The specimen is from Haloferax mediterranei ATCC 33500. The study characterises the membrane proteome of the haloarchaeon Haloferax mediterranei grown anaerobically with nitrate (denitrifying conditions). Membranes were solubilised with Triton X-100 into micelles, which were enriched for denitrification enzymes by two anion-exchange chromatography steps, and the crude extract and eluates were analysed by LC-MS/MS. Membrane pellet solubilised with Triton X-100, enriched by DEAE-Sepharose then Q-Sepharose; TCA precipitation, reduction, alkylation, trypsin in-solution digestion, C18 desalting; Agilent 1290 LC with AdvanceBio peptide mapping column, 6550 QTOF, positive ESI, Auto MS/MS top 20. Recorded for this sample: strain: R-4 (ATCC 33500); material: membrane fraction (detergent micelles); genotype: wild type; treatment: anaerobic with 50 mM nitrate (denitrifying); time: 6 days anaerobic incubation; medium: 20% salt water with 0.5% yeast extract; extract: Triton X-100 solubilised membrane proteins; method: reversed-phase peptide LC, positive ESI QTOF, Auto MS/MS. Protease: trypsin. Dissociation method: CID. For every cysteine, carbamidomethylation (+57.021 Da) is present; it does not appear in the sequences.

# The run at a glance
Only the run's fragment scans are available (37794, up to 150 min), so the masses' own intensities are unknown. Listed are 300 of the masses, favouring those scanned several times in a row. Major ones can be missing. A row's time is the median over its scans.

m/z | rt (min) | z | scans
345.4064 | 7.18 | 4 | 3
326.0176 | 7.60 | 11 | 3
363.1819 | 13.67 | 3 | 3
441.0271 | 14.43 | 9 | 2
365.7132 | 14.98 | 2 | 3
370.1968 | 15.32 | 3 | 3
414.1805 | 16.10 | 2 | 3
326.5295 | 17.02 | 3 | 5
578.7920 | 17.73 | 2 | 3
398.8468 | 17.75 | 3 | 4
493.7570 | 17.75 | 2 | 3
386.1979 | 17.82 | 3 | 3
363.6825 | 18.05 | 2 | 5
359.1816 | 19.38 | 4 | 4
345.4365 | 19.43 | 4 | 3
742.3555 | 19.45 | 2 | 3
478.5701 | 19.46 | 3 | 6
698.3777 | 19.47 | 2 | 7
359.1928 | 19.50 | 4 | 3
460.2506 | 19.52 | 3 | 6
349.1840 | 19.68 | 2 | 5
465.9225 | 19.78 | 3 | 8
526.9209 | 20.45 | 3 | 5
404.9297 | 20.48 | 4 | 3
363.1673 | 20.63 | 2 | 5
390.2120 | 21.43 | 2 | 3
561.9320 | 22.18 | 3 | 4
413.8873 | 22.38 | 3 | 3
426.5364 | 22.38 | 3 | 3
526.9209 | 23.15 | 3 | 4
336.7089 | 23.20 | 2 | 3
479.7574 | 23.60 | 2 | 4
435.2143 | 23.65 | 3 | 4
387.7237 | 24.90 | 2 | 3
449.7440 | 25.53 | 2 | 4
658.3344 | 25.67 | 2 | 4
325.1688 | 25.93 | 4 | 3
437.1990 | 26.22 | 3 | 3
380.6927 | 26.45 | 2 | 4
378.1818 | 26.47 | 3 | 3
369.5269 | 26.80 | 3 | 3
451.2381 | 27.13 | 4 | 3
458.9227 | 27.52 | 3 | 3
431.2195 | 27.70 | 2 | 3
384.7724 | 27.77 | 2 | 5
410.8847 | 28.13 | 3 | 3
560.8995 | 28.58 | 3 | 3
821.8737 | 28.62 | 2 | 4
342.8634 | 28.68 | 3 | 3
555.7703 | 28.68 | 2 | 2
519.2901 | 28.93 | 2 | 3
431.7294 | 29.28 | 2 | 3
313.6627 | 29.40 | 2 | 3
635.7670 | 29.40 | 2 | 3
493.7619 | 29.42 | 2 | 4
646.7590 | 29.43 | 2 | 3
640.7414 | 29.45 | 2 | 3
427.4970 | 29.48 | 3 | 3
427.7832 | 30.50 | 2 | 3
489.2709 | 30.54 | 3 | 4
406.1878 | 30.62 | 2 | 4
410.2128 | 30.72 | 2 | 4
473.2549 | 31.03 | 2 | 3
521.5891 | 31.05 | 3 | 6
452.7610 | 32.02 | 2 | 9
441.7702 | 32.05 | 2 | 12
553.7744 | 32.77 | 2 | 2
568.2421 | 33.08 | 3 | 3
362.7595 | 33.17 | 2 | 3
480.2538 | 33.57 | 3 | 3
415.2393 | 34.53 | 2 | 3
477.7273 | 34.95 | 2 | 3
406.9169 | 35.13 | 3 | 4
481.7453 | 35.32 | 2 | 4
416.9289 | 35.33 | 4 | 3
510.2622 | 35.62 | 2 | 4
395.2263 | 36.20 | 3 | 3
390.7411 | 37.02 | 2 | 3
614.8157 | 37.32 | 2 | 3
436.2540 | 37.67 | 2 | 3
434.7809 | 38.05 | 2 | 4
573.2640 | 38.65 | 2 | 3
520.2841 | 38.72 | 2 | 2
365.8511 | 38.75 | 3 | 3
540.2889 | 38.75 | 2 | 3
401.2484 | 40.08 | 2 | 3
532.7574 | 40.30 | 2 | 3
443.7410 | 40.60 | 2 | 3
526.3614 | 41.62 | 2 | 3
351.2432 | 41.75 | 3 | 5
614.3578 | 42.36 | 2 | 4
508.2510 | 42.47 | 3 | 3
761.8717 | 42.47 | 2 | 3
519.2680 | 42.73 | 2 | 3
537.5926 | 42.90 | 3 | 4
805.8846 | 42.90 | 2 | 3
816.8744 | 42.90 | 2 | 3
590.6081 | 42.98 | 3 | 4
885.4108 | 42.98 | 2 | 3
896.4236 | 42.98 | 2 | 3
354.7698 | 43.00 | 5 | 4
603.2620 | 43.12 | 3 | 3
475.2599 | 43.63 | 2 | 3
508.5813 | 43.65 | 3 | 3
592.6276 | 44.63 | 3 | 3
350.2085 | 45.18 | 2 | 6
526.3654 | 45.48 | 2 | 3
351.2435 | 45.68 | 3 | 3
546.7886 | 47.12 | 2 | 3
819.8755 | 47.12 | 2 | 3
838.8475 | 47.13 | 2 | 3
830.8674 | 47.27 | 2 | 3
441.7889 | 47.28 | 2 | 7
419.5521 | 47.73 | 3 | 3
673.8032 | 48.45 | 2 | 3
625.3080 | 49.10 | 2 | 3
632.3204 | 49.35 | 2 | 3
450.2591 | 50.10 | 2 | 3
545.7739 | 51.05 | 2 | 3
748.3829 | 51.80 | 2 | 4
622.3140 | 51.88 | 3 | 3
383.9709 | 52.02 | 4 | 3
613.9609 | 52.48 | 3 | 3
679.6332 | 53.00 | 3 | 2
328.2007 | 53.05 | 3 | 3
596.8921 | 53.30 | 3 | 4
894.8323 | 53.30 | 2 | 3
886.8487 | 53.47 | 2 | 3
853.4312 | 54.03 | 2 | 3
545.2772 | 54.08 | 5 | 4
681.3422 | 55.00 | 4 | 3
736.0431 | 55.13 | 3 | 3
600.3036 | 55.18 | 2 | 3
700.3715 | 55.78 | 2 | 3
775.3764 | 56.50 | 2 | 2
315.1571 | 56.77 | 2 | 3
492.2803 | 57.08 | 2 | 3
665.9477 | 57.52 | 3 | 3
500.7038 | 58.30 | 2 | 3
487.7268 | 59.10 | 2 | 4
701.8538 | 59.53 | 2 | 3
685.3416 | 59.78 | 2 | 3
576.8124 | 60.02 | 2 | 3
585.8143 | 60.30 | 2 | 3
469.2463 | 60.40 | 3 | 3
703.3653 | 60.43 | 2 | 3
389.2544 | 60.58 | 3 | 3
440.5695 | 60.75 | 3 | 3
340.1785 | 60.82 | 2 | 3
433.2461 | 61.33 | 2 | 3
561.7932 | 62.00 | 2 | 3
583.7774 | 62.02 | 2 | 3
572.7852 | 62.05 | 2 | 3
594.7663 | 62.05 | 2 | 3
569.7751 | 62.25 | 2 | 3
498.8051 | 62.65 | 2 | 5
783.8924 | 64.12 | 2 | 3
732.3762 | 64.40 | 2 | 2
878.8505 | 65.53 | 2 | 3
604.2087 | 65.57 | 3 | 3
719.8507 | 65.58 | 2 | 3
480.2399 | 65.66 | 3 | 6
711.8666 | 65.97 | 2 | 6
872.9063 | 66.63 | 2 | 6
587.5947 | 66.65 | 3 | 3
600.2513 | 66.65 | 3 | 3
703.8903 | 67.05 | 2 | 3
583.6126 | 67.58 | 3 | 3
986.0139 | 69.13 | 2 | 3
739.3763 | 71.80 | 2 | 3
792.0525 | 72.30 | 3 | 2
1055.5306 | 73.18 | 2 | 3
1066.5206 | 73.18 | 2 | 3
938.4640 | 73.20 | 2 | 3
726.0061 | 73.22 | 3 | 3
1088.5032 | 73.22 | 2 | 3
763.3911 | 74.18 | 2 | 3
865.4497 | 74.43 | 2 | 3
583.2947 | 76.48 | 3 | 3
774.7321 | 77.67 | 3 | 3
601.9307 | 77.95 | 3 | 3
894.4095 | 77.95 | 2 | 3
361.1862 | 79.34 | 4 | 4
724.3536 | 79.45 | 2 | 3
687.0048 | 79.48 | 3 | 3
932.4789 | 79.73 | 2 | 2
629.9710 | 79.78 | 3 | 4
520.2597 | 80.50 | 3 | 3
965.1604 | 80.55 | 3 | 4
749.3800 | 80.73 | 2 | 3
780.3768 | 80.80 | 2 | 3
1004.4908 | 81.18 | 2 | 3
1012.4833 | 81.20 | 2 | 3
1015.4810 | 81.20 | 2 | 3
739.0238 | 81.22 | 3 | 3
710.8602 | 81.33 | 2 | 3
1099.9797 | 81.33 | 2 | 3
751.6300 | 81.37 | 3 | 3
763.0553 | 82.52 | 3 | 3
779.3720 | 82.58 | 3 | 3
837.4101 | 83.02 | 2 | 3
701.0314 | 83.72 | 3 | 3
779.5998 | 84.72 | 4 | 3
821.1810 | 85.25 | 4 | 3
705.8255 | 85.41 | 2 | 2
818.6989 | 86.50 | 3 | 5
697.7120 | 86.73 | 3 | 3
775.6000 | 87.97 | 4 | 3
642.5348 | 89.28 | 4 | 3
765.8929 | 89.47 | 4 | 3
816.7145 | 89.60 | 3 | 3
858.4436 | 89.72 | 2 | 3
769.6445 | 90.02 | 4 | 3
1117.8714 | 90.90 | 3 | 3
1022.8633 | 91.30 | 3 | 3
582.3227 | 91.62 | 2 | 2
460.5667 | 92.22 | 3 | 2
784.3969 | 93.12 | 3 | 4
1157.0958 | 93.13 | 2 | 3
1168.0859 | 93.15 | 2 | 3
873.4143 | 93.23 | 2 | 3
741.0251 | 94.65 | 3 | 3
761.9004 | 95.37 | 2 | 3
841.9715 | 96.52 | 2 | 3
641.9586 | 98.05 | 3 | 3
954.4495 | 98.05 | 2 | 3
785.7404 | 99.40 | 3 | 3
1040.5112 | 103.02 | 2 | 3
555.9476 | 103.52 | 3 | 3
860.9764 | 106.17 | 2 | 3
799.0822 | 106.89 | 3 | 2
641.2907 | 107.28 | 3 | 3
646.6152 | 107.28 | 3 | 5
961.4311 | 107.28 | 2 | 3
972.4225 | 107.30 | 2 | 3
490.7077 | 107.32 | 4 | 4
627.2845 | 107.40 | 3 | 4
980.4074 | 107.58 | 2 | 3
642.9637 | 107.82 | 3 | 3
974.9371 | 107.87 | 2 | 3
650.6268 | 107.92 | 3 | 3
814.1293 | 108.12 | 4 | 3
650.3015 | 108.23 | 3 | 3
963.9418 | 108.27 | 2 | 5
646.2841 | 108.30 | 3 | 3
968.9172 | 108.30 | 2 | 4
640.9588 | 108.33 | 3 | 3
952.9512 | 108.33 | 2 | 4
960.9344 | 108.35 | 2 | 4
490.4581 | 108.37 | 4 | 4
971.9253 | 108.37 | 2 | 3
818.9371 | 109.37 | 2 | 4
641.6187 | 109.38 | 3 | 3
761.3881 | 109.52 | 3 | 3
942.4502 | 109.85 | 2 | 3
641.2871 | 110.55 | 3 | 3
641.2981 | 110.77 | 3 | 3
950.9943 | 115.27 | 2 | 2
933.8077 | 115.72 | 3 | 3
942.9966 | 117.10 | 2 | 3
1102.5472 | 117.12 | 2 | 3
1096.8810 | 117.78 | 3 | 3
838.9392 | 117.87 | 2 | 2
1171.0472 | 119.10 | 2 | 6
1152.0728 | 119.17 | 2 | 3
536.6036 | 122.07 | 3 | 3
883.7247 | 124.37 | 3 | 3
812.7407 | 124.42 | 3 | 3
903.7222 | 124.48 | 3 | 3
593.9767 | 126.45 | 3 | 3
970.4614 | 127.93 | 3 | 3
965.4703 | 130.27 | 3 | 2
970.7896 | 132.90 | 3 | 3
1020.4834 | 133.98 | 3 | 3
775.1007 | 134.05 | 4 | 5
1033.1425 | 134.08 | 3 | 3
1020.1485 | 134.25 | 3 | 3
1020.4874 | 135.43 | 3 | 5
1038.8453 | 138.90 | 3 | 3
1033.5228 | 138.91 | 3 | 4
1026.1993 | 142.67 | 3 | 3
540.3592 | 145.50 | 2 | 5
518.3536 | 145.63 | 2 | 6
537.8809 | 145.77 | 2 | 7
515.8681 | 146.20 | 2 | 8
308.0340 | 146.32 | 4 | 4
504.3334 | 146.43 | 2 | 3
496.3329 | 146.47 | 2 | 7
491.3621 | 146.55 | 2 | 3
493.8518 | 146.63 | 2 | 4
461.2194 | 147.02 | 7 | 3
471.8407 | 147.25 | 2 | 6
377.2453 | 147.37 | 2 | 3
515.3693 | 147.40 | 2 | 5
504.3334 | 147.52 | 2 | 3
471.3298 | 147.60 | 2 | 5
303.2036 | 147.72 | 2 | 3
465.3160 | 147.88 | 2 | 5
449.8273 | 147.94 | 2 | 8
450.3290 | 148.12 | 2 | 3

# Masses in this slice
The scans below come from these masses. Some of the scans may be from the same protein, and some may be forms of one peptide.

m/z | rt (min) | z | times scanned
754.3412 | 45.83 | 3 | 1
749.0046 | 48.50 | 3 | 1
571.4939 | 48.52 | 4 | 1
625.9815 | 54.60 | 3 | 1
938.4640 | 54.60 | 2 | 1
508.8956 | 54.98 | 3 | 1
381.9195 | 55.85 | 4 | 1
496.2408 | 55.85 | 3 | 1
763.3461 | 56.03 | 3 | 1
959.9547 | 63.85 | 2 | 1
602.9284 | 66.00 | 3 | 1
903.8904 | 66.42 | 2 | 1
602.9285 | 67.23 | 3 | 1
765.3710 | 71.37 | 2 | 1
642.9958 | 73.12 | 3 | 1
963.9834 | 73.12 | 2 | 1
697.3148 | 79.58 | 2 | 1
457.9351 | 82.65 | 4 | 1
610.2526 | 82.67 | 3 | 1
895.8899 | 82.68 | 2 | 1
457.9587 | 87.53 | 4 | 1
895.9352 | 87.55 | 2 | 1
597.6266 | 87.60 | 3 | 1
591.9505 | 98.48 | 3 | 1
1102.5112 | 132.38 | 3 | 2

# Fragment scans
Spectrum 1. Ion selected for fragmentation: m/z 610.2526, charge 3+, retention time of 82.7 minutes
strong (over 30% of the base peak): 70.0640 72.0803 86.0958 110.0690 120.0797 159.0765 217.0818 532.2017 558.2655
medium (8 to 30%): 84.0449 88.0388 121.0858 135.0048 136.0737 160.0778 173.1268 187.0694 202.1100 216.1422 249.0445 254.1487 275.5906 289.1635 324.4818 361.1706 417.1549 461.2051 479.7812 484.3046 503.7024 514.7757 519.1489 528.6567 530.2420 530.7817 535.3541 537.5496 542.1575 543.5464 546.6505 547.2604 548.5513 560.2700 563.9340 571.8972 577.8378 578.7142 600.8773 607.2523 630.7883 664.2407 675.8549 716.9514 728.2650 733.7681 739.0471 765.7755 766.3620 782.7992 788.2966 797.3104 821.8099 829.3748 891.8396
Candidate: no confident match

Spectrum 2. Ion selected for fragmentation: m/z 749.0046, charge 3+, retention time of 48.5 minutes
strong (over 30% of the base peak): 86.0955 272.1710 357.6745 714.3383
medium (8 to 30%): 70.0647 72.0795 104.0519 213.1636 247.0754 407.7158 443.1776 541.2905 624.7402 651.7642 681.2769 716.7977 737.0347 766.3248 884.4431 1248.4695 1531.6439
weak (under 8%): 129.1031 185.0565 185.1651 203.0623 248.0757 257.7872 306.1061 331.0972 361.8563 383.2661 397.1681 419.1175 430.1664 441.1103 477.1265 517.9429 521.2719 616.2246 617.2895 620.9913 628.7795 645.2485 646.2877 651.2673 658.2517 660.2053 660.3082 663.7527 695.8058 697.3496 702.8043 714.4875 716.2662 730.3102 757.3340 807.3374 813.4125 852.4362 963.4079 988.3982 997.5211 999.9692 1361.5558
Candidate: MDDDGEQDDKVIAVPTEDPR
Chance of being right: 90%
Close rivals: none
Interpreted peaks: 272.17 is y2, 714.34 is y6, 86.10 is immonium L/I, 357.67 is y6++, 443.18 is PTED internal, 72.08 is immonium V, 104.05 is immonium M, 70.06 is immonium P, 716.80 is b13++, 1248.47 is b11, 681.28 is b12++, 884.44 is y8, 624.74 is b11++, 1531.64 is b14, 766.32 is b14++, 247.08 is b2, 999.97 is y18++, 997.52 is y9, 616.22 is b11-NH3++, 813.41 is y7, 383.27 is VIAV internal, 477.13 is b4, 757.33 is b14-H2O++, 1361.56 is b12, 617.29 is y5

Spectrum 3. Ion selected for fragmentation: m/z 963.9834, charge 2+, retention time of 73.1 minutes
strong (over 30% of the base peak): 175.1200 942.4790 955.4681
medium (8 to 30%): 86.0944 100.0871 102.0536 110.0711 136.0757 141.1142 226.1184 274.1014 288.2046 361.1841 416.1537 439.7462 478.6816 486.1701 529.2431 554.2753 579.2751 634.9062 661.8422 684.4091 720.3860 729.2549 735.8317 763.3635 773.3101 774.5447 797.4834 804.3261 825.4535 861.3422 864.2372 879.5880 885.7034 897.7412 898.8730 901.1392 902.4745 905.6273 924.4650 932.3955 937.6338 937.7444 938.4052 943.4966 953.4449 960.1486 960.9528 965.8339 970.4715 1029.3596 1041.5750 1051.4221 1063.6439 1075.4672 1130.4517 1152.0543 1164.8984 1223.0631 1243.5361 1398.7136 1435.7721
Candidate: YDHIEDLEDIPK[+43.0058]QLR
Chance of being right: 90%
Close rivals: none
Interpreted peaks: 175.12 is y1, 955.47 is precursor-NH3++, 797.48 is y6, 529.24 is b4, 1398.71 is y11, 86.09 is immonium L/I, 684.41 is y5, 102.05 is immonium E, 136.08 is immonium Y, 1041.58 is y8, 1130.45 is b9, 773.31 is b6, 110.07 is immonium H, 288.20 is y2, 416.15 is b3, 1243.54 is b10

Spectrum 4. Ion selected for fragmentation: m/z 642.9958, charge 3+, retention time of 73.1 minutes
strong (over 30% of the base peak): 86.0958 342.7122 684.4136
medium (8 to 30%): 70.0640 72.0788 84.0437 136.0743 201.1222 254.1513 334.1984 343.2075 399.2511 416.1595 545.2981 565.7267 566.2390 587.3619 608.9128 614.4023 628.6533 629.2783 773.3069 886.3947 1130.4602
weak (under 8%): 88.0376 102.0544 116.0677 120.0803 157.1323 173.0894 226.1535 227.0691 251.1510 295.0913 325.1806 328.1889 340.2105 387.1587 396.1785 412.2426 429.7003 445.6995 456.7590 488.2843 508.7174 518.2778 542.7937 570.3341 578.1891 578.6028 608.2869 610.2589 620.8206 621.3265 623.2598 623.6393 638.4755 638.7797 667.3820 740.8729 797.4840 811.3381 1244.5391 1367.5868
Same neutral mass as scan 3, in a different charge state and at about the same time. Shared peaks include scan 3's b3, b6, b9, y5 and y6.
Candidate: YDHIEDLEDIPK[+43.0058]QLR
Chance of being right: 90%
Close rivals: none
Interpreted peaks: 86.10 is immonium L/I, 684.41 is y5, 342.71 is y5++, 70.06 is immonium P, 416.16 is b3, 399.25 is y6++, 334.20 is y5-NH3++, 1130.46 is b9, 84.04 is immonium E-H2O, 565.73 is b9++, 886.39 is b7, 136.07 is immonium Y, 587.36 is y4, 773.31 is b6, 251.15 is HI internal, 102.05 is immonium E, 570.33 is y4-NH3, 667.38 is y5-NH3, 797.48 is y6, 88.04 is immonium D, 387.16 is b6++, 456.76 is y7++

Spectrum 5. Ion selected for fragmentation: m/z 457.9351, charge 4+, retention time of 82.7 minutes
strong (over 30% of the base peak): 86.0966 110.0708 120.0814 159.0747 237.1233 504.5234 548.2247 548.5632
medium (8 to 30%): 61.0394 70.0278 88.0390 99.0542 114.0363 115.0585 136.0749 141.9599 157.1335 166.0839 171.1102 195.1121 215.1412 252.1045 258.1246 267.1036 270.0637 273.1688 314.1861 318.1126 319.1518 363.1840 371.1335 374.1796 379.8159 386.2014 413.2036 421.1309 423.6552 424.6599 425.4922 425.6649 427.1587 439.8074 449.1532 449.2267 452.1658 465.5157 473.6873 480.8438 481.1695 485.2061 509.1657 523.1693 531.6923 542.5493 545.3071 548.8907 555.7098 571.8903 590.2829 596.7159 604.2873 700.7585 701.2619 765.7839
Candidate: DAIEHAMDLYEEHFA with a calcium ion in place of two protons (+37.947 Da) (unlocalised)
Chance of being right: 90%
Close rivals: none
Interpreted peaks: 159.07 is a2, 86.10 is immonium L/I, 120.08 is immonium F, 548.56 is y13+++ iso1, 237.12 is y2, 548.22 is y13+++, 110.07 is immonium H, 88.04 is a1, 136.07 is immonium Y, 596.72 is y9++, 571.89 is y14+++, 318.11 is AMD internal, 374.18 is y3, 473.69 is y7++, 319.15 is b6++, 485.21 is y4-H2O, 700.76 is y11++

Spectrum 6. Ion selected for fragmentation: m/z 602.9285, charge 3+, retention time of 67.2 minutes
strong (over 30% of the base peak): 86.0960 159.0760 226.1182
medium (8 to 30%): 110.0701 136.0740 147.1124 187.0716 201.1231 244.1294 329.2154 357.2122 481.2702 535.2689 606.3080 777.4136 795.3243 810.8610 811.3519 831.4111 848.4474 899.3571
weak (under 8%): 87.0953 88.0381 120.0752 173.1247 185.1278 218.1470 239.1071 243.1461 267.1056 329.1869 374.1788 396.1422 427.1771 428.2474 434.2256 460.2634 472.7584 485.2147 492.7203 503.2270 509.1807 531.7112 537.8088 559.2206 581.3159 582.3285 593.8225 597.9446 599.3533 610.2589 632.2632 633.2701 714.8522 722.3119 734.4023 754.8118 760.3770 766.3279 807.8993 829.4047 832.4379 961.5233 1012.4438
Candidate: DAIEHAM[+15.9949]DLYEEHFA
Chance of being right: 90%
Close rivals: none
Interpreted peaks: 86.10 is immonium L/I, 159.08 is a2, 110.07 is immonium H, 187.07 is b2, 795.32 is y6, 899.36 is b8, 810.86 is y13++, 136.07 is immonium Y, 374.18 is y3, 88.04 is a1, 503.23 is y4, 485.21 is y4-H2O, 1012.44 is b9, 632.26 is y5, 766.33 is b7-H2O

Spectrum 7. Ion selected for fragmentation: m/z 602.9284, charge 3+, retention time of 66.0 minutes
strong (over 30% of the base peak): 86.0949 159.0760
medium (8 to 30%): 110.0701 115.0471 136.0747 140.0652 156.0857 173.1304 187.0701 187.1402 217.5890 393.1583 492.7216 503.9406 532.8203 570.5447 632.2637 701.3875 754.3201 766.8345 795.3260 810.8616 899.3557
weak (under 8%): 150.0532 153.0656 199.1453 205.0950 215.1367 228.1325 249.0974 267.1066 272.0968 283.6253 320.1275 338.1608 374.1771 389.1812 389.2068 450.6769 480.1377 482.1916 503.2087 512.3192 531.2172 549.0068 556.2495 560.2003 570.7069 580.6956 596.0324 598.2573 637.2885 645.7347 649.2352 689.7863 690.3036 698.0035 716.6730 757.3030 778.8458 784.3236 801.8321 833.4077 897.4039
Same precursor as scan 6. Shared peaks include scan 6's b2, b8, y3, y5 and y6.
Candidate: DAIEHAM[+15.9949]DLYEEHFA
Chance of being right: 99%
Close rivals: none
Interpreted peaks: 86.09 is immonium L/I, 159.08 is a2, 136.07 is immonium Y, 187.07 is b2, 632.26 is y5, 795.33 is y6, 110.07 is immonium H, 899.36 is b8, 689.79 is y11++, 784.32 is b7, 249.10 is EH-H2O internal, 637.29 is b6, 374.18 is y3, 801.83 is y13-H2O++, 503.21 is y8-H2O++, 267.11 is EH internal

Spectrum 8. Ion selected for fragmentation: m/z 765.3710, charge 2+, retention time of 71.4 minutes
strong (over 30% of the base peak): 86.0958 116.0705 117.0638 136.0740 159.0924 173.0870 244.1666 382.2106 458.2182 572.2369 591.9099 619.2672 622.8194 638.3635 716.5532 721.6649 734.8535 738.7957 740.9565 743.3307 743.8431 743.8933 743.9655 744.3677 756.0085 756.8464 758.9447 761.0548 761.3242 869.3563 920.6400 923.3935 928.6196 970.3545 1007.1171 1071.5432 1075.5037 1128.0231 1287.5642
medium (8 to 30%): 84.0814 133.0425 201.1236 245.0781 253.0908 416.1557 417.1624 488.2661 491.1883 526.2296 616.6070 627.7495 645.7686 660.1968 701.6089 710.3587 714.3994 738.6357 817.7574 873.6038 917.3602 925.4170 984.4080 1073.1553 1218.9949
Candidate: no reliable match

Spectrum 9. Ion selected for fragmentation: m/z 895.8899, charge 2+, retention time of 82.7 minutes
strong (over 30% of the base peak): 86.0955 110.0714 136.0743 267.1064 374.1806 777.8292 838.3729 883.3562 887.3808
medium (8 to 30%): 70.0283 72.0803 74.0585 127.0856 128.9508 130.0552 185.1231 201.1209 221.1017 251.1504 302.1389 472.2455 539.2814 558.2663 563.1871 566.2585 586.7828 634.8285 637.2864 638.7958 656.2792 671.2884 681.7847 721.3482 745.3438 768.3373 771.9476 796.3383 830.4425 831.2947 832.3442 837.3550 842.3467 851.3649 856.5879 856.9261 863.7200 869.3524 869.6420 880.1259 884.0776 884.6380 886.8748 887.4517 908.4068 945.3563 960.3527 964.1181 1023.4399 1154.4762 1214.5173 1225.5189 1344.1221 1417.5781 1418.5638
Compared with scan 7, the neutral mass is about 16.00 Da lighter. Recurring here: scan 7's b6 and y3. Moved by the same mass, divided by the ion's charge: that scan's b7 to 768.34, b8 to 883.36, y11++ to 681.78.
Candidate: DAIEHAMDLYEEHFA
Chance of being right: 99%
Close rivals: none
Interpreted peaks: 110.07 is immonium H, 86.10 is immonium L/I, 777.83 is b13++, 374.18 is y3, 883.36 is b8, 136.07 is immonium Y, 838.37 is y14++, 887.38 is precursor-NH3++, 267.11 is EH internal, 851.36 is b14++, 566.26 is b5, 768.34 is b7, 637.29 is b6, 908.41 is y7, 1023.44 is y8, 1225.52 is y10, 681.78 is y11++, 886.87 is precursor-H2O++, 1417.58 is b12, 842.35 is b14-H2O++, 1154.48 is y9

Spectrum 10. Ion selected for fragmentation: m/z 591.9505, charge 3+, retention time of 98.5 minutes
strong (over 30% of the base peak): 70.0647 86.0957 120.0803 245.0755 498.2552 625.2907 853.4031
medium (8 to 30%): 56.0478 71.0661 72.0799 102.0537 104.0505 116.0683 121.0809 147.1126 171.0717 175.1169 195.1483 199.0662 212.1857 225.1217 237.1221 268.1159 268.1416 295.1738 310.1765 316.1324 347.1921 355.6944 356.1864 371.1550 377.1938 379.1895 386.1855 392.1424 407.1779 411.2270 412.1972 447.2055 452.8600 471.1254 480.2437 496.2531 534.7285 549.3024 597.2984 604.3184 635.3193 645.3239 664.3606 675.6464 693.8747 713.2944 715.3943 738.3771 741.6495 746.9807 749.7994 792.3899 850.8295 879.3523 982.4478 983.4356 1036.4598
Candidate: [-17.0265]-QLRDEIDEFFSTYK
Chance of being right: 99%
Close rivals: none
Interpreted peaks: 86.10 is immonium L/I, 120.08 is immonium F, 498.26 is y4, 853.40 is b7, 245.08 is DE internal, 625.29 is b5, 645.32 is y5, 310.18 is y2, 792.39 is y6, 738.38 is b6, 411.23 is y3, 982.45 is b8, 102.05 is immonium E, 147.11 is y1, 480.24 is y4-H2O, 1036.46 is y8, 496.25 is b4, 392.14 is DEF internal, 597.30 is a5, 225.12 is b2

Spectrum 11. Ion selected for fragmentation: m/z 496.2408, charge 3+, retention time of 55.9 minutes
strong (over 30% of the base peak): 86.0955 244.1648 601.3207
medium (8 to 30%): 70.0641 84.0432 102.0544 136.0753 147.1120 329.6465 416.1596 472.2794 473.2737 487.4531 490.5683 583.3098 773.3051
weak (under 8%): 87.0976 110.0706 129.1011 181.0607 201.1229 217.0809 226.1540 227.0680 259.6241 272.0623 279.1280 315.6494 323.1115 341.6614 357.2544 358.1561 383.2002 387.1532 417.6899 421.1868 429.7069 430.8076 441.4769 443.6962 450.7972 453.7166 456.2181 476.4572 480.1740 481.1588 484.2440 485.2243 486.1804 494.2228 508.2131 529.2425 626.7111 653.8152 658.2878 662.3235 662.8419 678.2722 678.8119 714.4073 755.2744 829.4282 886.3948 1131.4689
Compared with scan 3, the neutral mass is about 440.25 Da lighter. The peaks in common include scan 3's b3, b4 and b6. Moved by the same mass: that scan's y5 to 244.16 (y2 here), y8 to 601.32 (y5 here).
Candidate: YDHIEDLEDIPK
Chance of being right: 99%
Close rivals: none
Interpreted peaks: 86.10 is immonium L/I, 244.16 is y2, 601.32 is y5, 773.31 is b6, 102.05 is immonium E, 136.08 is immonium Y, 490.57 is precursor-NH3+++, 84.04 is immonium E-H2O, 472.28 is y4, 147.11 is y1, 416.16 is b3, 70.06 is immonium P, 329.65 is b5++, 583.31 is y5-H2O, 129.10 is y1-H2O, 886.39 is b7, 387.15 is b6++, 87.10 is immonium L/I iso1, 529.24 is b4, 110.07 is immonium H, 226.15 is y2-H2O, 658.29 is b5, 714.41 is y6, 508.21 is b8++, 357.25 is y3, 662.32 is y11++, 443.70 is b7++, 829.43 is y7, 653.82 is y11-NH3++

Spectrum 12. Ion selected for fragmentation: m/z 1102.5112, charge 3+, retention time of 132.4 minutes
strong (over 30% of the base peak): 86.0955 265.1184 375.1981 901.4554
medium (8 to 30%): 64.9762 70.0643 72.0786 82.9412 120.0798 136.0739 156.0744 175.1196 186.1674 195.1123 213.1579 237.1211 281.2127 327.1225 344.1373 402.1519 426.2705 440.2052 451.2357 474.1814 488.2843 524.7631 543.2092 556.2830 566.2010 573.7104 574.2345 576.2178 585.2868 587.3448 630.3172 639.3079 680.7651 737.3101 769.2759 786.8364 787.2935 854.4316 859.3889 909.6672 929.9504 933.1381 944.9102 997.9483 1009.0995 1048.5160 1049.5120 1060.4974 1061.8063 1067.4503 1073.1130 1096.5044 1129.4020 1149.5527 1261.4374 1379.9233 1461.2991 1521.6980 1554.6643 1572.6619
Candidate: TYYDDEDPFDVLVLVEDQTFPGCVIEAR
Chance of being right: 99%
Close rivals: none
Interpreted peaks: 901.46 is y8, 86.10 is immonium L/I, 375.20 is y3, 265.12 is b2, 136.07 is immonium Y, 488.28 is y4, 237.12 is a2, 70.06 is immonium P, 1521.70 is y13, 1149.55 is y10, 175.12 is y1, 1572.66 is b13, 451.24 is y8++, 120.08 is immonium F, 1049.51 is y9 iso1, 1048.52 is y9, 524.76 is y9++, 630.32 is y11-H2O++, 587.34 is y5, 543.21 is b4, 639.31 is y11++, 787.29 is b6, 769.28 is b6-H2O, 213.16 is VL internal, 474.18 is EDQT internal, 1096.50 is precursor-H2O+++, 1554.66 is b13-H2O, 1261.44 is b10, 72.08 is immonium V

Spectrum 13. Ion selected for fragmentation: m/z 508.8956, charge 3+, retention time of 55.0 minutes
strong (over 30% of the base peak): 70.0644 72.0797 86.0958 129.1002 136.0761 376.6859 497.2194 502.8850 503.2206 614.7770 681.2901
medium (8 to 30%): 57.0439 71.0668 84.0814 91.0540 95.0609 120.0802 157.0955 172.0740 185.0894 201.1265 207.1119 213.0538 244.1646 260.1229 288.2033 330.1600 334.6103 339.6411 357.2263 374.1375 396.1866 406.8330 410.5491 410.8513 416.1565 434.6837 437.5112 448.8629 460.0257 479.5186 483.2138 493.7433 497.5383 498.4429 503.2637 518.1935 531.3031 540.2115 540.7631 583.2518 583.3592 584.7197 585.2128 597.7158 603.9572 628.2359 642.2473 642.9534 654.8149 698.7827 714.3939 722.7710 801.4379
Candidate: not identified

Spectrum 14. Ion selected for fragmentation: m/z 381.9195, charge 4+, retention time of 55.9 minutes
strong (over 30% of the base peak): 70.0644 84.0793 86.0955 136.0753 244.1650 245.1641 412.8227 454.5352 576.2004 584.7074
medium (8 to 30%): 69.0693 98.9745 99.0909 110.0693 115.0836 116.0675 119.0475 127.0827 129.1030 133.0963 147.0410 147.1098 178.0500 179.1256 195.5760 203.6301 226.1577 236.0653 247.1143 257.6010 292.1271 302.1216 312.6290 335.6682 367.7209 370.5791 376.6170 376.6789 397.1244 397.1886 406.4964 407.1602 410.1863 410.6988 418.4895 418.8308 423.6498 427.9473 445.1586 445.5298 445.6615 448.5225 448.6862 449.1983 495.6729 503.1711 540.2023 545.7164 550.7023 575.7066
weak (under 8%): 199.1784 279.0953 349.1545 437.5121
Candidate: no confident match

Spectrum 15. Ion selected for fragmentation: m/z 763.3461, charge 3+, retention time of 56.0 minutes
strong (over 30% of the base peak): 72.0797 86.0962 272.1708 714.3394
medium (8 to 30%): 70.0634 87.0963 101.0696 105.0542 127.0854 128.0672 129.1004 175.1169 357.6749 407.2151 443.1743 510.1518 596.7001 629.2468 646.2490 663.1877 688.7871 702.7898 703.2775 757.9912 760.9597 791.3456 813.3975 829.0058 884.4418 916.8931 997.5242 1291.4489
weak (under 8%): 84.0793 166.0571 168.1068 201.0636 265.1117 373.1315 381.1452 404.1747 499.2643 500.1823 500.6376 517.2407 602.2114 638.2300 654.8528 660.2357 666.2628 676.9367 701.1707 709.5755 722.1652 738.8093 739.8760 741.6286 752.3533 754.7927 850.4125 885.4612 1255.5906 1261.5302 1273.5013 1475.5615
Candidate: MDDDGEQDDK[+43.0058]VIAVPTEDPR
Chance of being right: 40%
Close rivals: none
Interpreted peaks: 72.08 is immonium V, 714.34 is y6, 272.17 is y2, 86.10 is immonium L/I, 596.70 is b10++, 70.06 is immonium P, 443.17 is PTED internal, 357.67 is y6++, 884.44 is y8, 663.19 is b6, 1291.45 is b11, 702.79 is b12++, 101.07 is immonium Q, 407.22 is y7++, 175.12 is y1, 646.25 is b11++, 813.40 is y7, 997.52 is y9, 1475.56 is b13, 499.26 is y9++, 373.13 is EQD internal

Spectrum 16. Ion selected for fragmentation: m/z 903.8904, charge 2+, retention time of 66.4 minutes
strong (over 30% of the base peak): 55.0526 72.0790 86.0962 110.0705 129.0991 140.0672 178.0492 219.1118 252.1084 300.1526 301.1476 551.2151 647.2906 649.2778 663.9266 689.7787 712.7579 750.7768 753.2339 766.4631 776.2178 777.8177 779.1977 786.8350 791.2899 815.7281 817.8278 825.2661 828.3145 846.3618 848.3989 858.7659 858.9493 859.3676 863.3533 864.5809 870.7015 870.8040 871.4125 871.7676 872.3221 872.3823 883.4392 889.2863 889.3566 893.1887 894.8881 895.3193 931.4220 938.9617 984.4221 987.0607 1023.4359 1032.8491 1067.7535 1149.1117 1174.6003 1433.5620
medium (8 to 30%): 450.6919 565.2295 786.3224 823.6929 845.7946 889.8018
Against scan 9, this peptide measures about 16.00 Da heavier. The peaks in common include scan 9's y8. Moved by the same mass, divided by the ion's charge: that scan's b12 to 1433.56, b14++ to 859.37, y11++ to 689.78, y14++ to 846.36.
Candidate: DAIEHAM[+15.9949]DLYEEHFA
Chance of being right: 90%
Close rivals: none
Interpreted peaks: 300.15 is b3, 110.07 is immonium H, 86.10 is immonium L/I, 1433.56 is b12, 846.36 is y14++, 859.37 is b14++, 219.11 is y2-H2O, 1023.44 is y8, 689.78 is y11++, 894.89 is precursor-H2O++

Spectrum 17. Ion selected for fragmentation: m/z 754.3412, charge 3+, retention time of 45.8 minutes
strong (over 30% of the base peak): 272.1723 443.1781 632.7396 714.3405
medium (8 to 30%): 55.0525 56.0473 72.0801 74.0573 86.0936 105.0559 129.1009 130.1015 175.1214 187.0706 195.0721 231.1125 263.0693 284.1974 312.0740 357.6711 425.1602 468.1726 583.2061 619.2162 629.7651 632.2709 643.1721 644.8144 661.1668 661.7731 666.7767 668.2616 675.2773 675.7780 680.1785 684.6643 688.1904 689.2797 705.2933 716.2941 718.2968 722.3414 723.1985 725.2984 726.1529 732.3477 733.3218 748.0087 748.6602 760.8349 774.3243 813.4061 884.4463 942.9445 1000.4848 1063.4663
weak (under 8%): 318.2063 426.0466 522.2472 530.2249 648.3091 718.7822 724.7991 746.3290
Against scan 2, this peptide measures about 16.01 Da heavier. Recurring here: that scan's y2, y6, y6++, y7 and y8. Shifted by that mass, divided by the ion's charge: that scan's b11++ to 632.74, b12++ to 689.28, b13++ to 724.80, b14++ to 774.32.
Candidate: M[+15.9949]DDDGEQDDKVIAVPTEDPR
Chance of being right: 90%
Close rivals: none
Interpreted peaks: 272.17 is y2, 714.34 is y6, 632.74 is b11++, 443.18 is PTED internal, 357.67 is y6++, 884.45 is y8, 72.08 is immonium V, 774.32 is b14++, 263.07 is b2, 284.20 is VIA internal, 583.21 is b10++, 86.09 is immonium L/I, 813.41 is y7, 187.07 is GE internal, 661.17 is b6-H2O, 716.29 is b13-NH3++, 748.66 is precursor-NH3+++, 689.28 is b12++, 175.12 is y1, 724.80 is b13++

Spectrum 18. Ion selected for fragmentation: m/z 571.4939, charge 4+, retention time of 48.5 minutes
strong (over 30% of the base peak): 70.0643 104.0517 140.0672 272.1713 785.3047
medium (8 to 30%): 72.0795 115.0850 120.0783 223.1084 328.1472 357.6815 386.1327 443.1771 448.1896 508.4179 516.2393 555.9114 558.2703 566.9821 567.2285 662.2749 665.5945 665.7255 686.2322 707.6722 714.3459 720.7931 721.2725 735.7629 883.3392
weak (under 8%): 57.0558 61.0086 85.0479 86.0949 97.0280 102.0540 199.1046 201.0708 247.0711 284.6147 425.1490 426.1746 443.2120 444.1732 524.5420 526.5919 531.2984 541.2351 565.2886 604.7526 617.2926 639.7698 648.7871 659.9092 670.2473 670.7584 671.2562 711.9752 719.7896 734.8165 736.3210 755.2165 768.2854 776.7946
Candidate: MDDDGEQDDKVIAVPTEDPR with a potassium ion in place of a proton (+37.956 Da) (unlocalised)
Chance of being right: 40%
Close rivals: none
Interpreted peaks: 272.17 is y2, 70.06 is immonium P, 785.30 is b14++, 104.05 is immonium M, 72.08 is immonium V, 443.18 is PTED internal, 714.35 is y6, 566.98 is precursor-H2O++++, 516.24 is y4, 567.23 is precursor-NH3++++, 357.68 is y6++, 735.76 is b13++, 328.15 is PTE internal, 776.79 is b14-NH3++, 102.05 is immonium E, 86.09 is immonium L/I, 247.07 is b2, 617.29 is y5

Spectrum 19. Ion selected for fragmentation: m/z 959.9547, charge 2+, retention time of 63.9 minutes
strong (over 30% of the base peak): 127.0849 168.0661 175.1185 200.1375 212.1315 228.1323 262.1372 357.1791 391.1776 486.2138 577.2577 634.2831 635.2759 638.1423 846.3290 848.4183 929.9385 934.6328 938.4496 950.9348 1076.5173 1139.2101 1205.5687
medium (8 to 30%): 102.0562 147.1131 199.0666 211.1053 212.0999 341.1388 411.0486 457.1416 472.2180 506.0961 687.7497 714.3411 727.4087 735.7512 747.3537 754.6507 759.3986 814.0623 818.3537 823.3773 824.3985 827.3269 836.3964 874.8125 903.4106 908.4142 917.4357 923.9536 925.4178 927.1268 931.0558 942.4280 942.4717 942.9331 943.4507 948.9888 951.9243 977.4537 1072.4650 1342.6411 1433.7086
Candidate: NLEEGK[+43.0058]EVETLGWEDK
Chance of being right: 90%
Close rivals: none
Interpreted peaks: 262.14 is y2, 200.14 is a2, 634.28 is y5, 228.13 is b2, 357.18 is b3, 391.18 is y3, 848.42 is y7, 1205.57 is y10, 486.21 is b4, 950.93 is precursor-H2O++, 577.26 is y4, 1076.52 is y9, 747.35 is y6, 211.11 is b2-NH3, 925.42 is b8-NH3, 147.11 is y1, 714.34 is b6, 1342.64 is b12, 1433.71 is y12, 977.45 is y8

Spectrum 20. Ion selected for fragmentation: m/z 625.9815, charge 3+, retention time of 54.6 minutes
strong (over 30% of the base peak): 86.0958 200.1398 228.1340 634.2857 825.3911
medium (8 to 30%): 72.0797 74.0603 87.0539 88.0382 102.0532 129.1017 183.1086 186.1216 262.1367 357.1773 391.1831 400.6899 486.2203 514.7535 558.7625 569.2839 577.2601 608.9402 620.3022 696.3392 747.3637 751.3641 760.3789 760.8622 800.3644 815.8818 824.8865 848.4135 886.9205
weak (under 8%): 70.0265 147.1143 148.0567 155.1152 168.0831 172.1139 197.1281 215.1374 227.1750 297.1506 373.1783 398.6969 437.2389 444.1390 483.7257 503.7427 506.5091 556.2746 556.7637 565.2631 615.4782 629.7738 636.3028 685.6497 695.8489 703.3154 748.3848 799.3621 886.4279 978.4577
Relative to scan 19, the neutral mass is about 42.97 Da lighter. Recurring here: scan 19's b4, y1, y2, y3, y4, y5, y6 and y7.
Candidate: NLEEGKEVETLGWEDK
Chance of being right: 90%
Close rivals: none
Interpreted peaks: 200.14 is a2, 86.10 is immonium L/I, 228.13 is b2, 825.39 is y14++ iso1, 634.29 is y5, 824.89 is y14++, 815.88 is y14-H2O++, 848.41 is y7, 72.08 is immonium V, 129.10 is y1-H2O, 760.38 is y13++, 186.12 is GK internal, 357.18 is b3, 262.14 is y2, 88.04 is immonium D, 87.05 is a1, 391.18 is y3, 514.75 is b9++, 74.06 is y1++, 620.30 is precursor-NH3+++, 800.36 is b7, 577.26 is y4, 747.36 is y6, 486.22 is b4, 751.36 is y13-H2O++, 400.69 is b7++, 215.14 is TL internal, 556.27 is b10-H2O++, 565.26 is b10++, 695.85 is y12++, 373.18 is y3-H2O, 197.13 is TL-H2O internal, 799.36 is b14-NH3++, 556.76 is b10-NH3++, 147.11 is y1

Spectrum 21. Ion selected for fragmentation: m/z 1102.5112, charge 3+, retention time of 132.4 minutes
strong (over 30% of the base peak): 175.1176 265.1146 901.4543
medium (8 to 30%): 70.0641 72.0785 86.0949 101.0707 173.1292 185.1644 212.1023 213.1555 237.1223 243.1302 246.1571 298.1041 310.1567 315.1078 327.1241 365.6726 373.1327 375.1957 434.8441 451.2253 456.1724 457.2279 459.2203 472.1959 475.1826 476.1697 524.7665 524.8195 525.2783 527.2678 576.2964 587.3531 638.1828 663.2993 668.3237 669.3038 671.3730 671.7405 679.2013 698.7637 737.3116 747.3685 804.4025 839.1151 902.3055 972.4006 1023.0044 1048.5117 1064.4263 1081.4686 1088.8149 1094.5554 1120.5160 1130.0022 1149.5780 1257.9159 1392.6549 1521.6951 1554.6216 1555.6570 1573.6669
Same precursor as scan 12 and at about the same time. The peaks in common include scan 12's y3, y5, y8, y8++, y9, y9++, y10 and y13.
Candidate: TYYDDEDPFDVLVLVEDQTFPGCVIEAR
Chance of being right: 90%
Close rivals: none
Interpreted peaks: 901.45 is y8, 265.11 is b2, 175.12 is y1, 86.09 is immonium L/I, 237.12 is a2, 72.08 is immonium V, 459.22 is PFDV internal, 902.31 is b7, 70.06 is immonium P, 1149.58 is y10, 451.23 is y8++, 671.37 is PFDVLV internal, 246.16 is y2, 587.35 is y5, 1048.51 is y9, 375.20 is y3, 1521.70 is y13, 747.37 is y6, 804.40 is y7, 1392.65 is y12, 524.77 is y9++, 101.07 is immonium Q, 457.23 is LVED internal, 373.13 is EDQ internal, 527.27 is PGCVI internal, 475.18 is DPFD internal

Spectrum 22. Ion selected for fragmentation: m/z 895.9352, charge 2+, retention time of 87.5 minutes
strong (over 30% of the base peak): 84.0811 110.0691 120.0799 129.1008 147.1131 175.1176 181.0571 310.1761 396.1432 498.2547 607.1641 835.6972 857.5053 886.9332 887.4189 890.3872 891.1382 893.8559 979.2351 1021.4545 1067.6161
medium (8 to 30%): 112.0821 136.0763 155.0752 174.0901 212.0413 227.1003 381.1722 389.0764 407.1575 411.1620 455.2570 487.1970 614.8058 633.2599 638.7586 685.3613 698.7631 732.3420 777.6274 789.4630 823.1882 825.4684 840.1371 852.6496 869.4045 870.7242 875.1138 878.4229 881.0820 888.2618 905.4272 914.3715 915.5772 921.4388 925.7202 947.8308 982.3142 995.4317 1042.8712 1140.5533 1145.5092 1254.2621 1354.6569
Against scan 10, the neutral mass is about 17.03 Da heavier. Recurring here: that scan's y1, y2 and y4.
Candidate: QLRDEIDEFFSTYK
Chance of being right: 90%
Close rivals: none
Interpreted peaks: 120.08 is immonium F, 887.42 is precursor-NH3++, 147.11 is y1, 129.10 is y1-H2O, 84.08 is immonium K-NH3, 498.25 is y4, 886.93 is precursor-H2O++, 310.18 is y2, 732.34 is b12-H2O++, 136.08 is immonium Y, 921.44 is y7

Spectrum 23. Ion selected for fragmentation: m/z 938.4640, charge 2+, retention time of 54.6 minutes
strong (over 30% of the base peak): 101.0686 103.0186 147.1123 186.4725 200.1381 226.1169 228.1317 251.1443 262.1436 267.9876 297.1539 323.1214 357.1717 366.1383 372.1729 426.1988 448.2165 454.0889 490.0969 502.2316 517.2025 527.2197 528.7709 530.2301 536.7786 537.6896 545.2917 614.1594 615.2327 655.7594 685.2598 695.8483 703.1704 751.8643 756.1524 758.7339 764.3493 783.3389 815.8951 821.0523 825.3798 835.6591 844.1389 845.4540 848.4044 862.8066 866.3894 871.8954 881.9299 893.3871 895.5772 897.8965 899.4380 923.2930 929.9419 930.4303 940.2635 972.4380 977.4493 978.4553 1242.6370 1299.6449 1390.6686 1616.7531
The same neutral mass as scan 20, at another charge and at about the same time. Recurring here: scan 20's b2, b3, y1, y2, y7 and y12++.
Candidate: NLEEGKEVETLGWEDK
Chance of being right: 90%
Close rivals: none
Interpreted peaks: 695.85 is y12++, 228.13 is b2, 815.90 is y14-H2O++, 929.94 is precursor-NH3++, 978.46 is y8 iso1, 200.14 is a2, 977.45 is y8, 262.14 is y2, 751.86 is y13-NH3++, 357.17 is b3, 1390.67 is y12, 372.17 is LEE internal, 899.44 is b8, 783.34 is b7-NH3, 1299.64 is b12, 1242.64 is b11, 147.11 is y1, 848.40 is y7

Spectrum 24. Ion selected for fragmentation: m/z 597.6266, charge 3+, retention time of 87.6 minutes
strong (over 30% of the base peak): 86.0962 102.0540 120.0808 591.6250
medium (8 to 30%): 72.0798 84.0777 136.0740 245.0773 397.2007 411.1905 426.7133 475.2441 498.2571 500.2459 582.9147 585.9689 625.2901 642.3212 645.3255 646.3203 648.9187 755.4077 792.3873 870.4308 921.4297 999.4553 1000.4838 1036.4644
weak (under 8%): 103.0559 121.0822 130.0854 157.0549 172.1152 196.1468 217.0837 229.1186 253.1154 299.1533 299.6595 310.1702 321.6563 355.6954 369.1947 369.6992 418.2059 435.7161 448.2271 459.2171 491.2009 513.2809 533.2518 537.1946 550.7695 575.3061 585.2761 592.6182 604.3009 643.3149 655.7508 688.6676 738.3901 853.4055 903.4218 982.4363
Same neutral mass as scan 22, at another charge and at about the same time. The peaks in common include scan 22's y2, y4 and y7.
Candidate: QLRDEIDEFFSTYK
Chance of being right: 99%
Close rivals: none
Interpreted peaks: 120.08 is immonium F, 86.10 is immonium L/I, 591.63 is precursor-H2O+++, 102.05 is immonium E, 645.33 is y5, 498.26 is y4, 625.29 is b5-NH3, 245.08 is DE internal, 792.39 is y6, 500.25 is b8++, 136.07 is immonium Y, 755.41 is b6, 642.32 is b5, 870.43 is b7, 999.46 is b8, 921.43 is y7, 1036.46 is y8, 426.71 is b7-H2O++, 130.09 is y1-NH3, 738.39 is b6-NH3, 853.41 is b7-NH3, 982.44 is b8-NH3, 310.17 is y2, 513.28 is b4, 103.06 is immonium E iso1, 121.08 is immonium F iso1, 217.08 is DE-CO internal, 435.72 is b7++, 369.70 is b6-NH3++, 369.19 is b6-H2O++, 903.42 is y7-H2O, 229.12 is ID internal

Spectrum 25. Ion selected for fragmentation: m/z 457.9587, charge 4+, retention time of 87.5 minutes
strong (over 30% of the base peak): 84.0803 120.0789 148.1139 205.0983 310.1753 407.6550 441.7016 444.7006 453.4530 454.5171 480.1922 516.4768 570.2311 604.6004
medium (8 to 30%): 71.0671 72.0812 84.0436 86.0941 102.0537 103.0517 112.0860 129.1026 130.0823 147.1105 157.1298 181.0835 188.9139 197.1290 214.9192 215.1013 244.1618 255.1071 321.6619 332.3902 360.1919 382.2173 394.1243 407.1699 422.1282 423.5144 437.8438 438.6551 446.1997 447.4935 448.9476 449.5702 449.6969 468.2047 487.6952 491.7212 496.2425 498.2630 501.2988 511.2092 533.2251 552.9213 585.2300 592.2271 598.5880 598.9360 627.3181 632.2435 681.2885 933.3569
Candidate: QLRDEIDEFFSTYK with a calcium ion in place of two protons (+37.947 Da) (unlocalised)
Chance of being right: 40%
Close rivals: none
Interpreted peaks: 84.08 is immonium K-NH3, 120.08 is immonium F, 453.45 is precursor-H2O++++, 310.18 is y2, 480.19 is y7++, 321.66 is b5++, 147.11 is y1, 112.09 is immonium R-NH3, 496.24 is b4-NH3, 86.09 is immonium L/I, 84.04 is immonium E-H2O, 627.32 is y5-H2O, 129.10 is y1-H2O, 102.05 is immonium E

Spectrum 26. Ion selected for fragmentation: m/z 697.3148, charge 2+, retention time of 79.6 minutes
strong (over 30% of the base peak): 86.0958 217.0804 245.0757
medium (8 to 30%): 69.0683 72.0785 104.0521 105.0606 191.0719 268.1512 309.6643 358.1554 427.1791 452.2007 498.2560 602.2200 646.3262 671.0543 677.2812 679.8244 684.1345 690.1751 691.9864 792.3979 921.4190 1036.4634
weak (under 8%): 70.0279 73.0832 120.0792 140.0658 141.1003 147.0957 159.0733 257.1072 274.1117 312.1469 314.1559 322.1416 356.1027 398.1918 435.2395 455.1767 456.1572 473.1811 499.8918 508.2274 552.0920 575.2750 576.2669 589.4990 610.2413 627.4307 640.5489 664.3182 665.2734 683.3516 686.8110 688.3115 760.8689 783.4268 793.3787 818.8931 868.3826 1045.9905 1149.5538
Against scan 24, the neutral mass is about 397.24 Da lighter. Recurring here: that scan's y4, y6, y7 and y8. Moved by the same mass: scan 24's b5 to 245.08 (b2 here), b6 to 358.16 (b3 here), b7 to 473.18 (b4 here), b8 to 602.22 (b5 here).
Candidate: DEIDEFFSTYK
Chance of being right: 99%
Close rivals: none
Interpreted peaks: 245.08 is b2, 217.08 is a2, 86.10 is immonium L/I, 1036.46 is y8, 358.16 is b3, 921.42 is y7, 498.26 is y4, 792.40 is y6, 602.22 is b5, 120.08 is immonium F, 1149.55 is y9, 473.18 is b4, 575.28 is y9++, 455.18 is b4-H2O, 314.16 is y5-H2O++, 688.31 is precursor-H2O++

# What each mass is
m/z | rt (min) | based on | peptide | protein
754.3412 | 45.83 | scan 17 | M[+15.9949]DDDGEQDDKVIAVPTEDPR | ppa
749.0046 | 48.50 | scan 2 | MDDDGEQDDKVIAVPTEDPR | ppa
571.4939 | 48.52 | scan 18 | MDDDGEQDDKVIAVPTEDPR with a potassium ion in place of a proton (+37.956 Da) (unlocalised) (only a guess) | ppa, if the peptide is right
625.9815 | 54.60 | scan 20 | NLEEGKEVETLGWEDK | ppa
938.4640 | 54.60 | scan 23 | NLEEGKEVETLGWEDK | ppa
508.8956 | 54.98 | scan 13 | unknown | -
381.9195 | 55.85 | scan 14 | unknown | -
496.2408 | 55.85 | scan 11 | YDHIEDLEDIPK | ppa
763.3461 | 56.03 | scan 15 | MDDDGEQDDK[+43.0058]VIAVPTEDPR (only a guess) | ppa, if the peptide is right
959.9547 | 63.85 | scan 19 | NLEEGK[+43.0058]EVETLGWEDK | ppa
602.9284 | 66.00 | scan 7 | DAIEHAM[+15.9949]DLYEEHFA | ppa
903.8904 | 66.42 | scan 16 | DAIEHAM[+15.9949]DLYEEHFA | ppa
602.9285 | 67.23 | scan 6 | DAIEHAM[+15.9949]DLYEEHFA | ppa
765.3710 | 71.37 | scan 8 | unknown | -
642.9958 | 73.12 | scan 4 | YDHIEDLEDIPK[+43.0058]QLR | ppa
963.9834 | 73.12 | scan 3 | YDHIEDLEDIPK[+43.0058]QLR | ppa
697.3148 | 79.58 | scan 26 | DEIDEFFSTYK | ppa
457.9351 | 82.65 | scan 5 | DAIEHAMDLYEEHFA + a calcium ion in place of two protons (+37.947 Da) (site open) | ppa
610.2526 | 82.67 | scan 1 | unknown | -
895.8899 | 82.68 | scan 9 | DAIEHAMDLYEEHFA | ppa
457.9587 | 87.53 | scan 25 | QLRDEIDEFFSTYK with a calcium ion in place of two protons (+37.947 Da); the site is not settled (only a guess) | ppa, if the peptide is right
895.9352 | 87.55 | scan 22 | QLRDEIDEFFSTYK | ppa
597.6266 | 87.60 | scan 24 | QLRDEIDEFFSTYK | ppa
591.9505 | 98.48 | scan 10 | [-17.0265]-QLRDEIDEFFSTYK | ppa
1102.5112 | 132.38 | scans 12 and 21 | TYYDDEDPFDVLVLVEDQTFPGCVIEAR | ppa

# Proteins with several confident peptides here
- Scans 2, 3, 4, 5, 6, 7, 9, 10, 11, 12, 16, 17, 19, 20, 21, 22, 23, 24 and 26: 8 peptides of Inorganic pyrophosphatase (ppa, I3R2F0). These scans cover residues 63-90, 97-158 and 163-177 of its 177 residues. Scans 15, 18 and 25 may belong here too.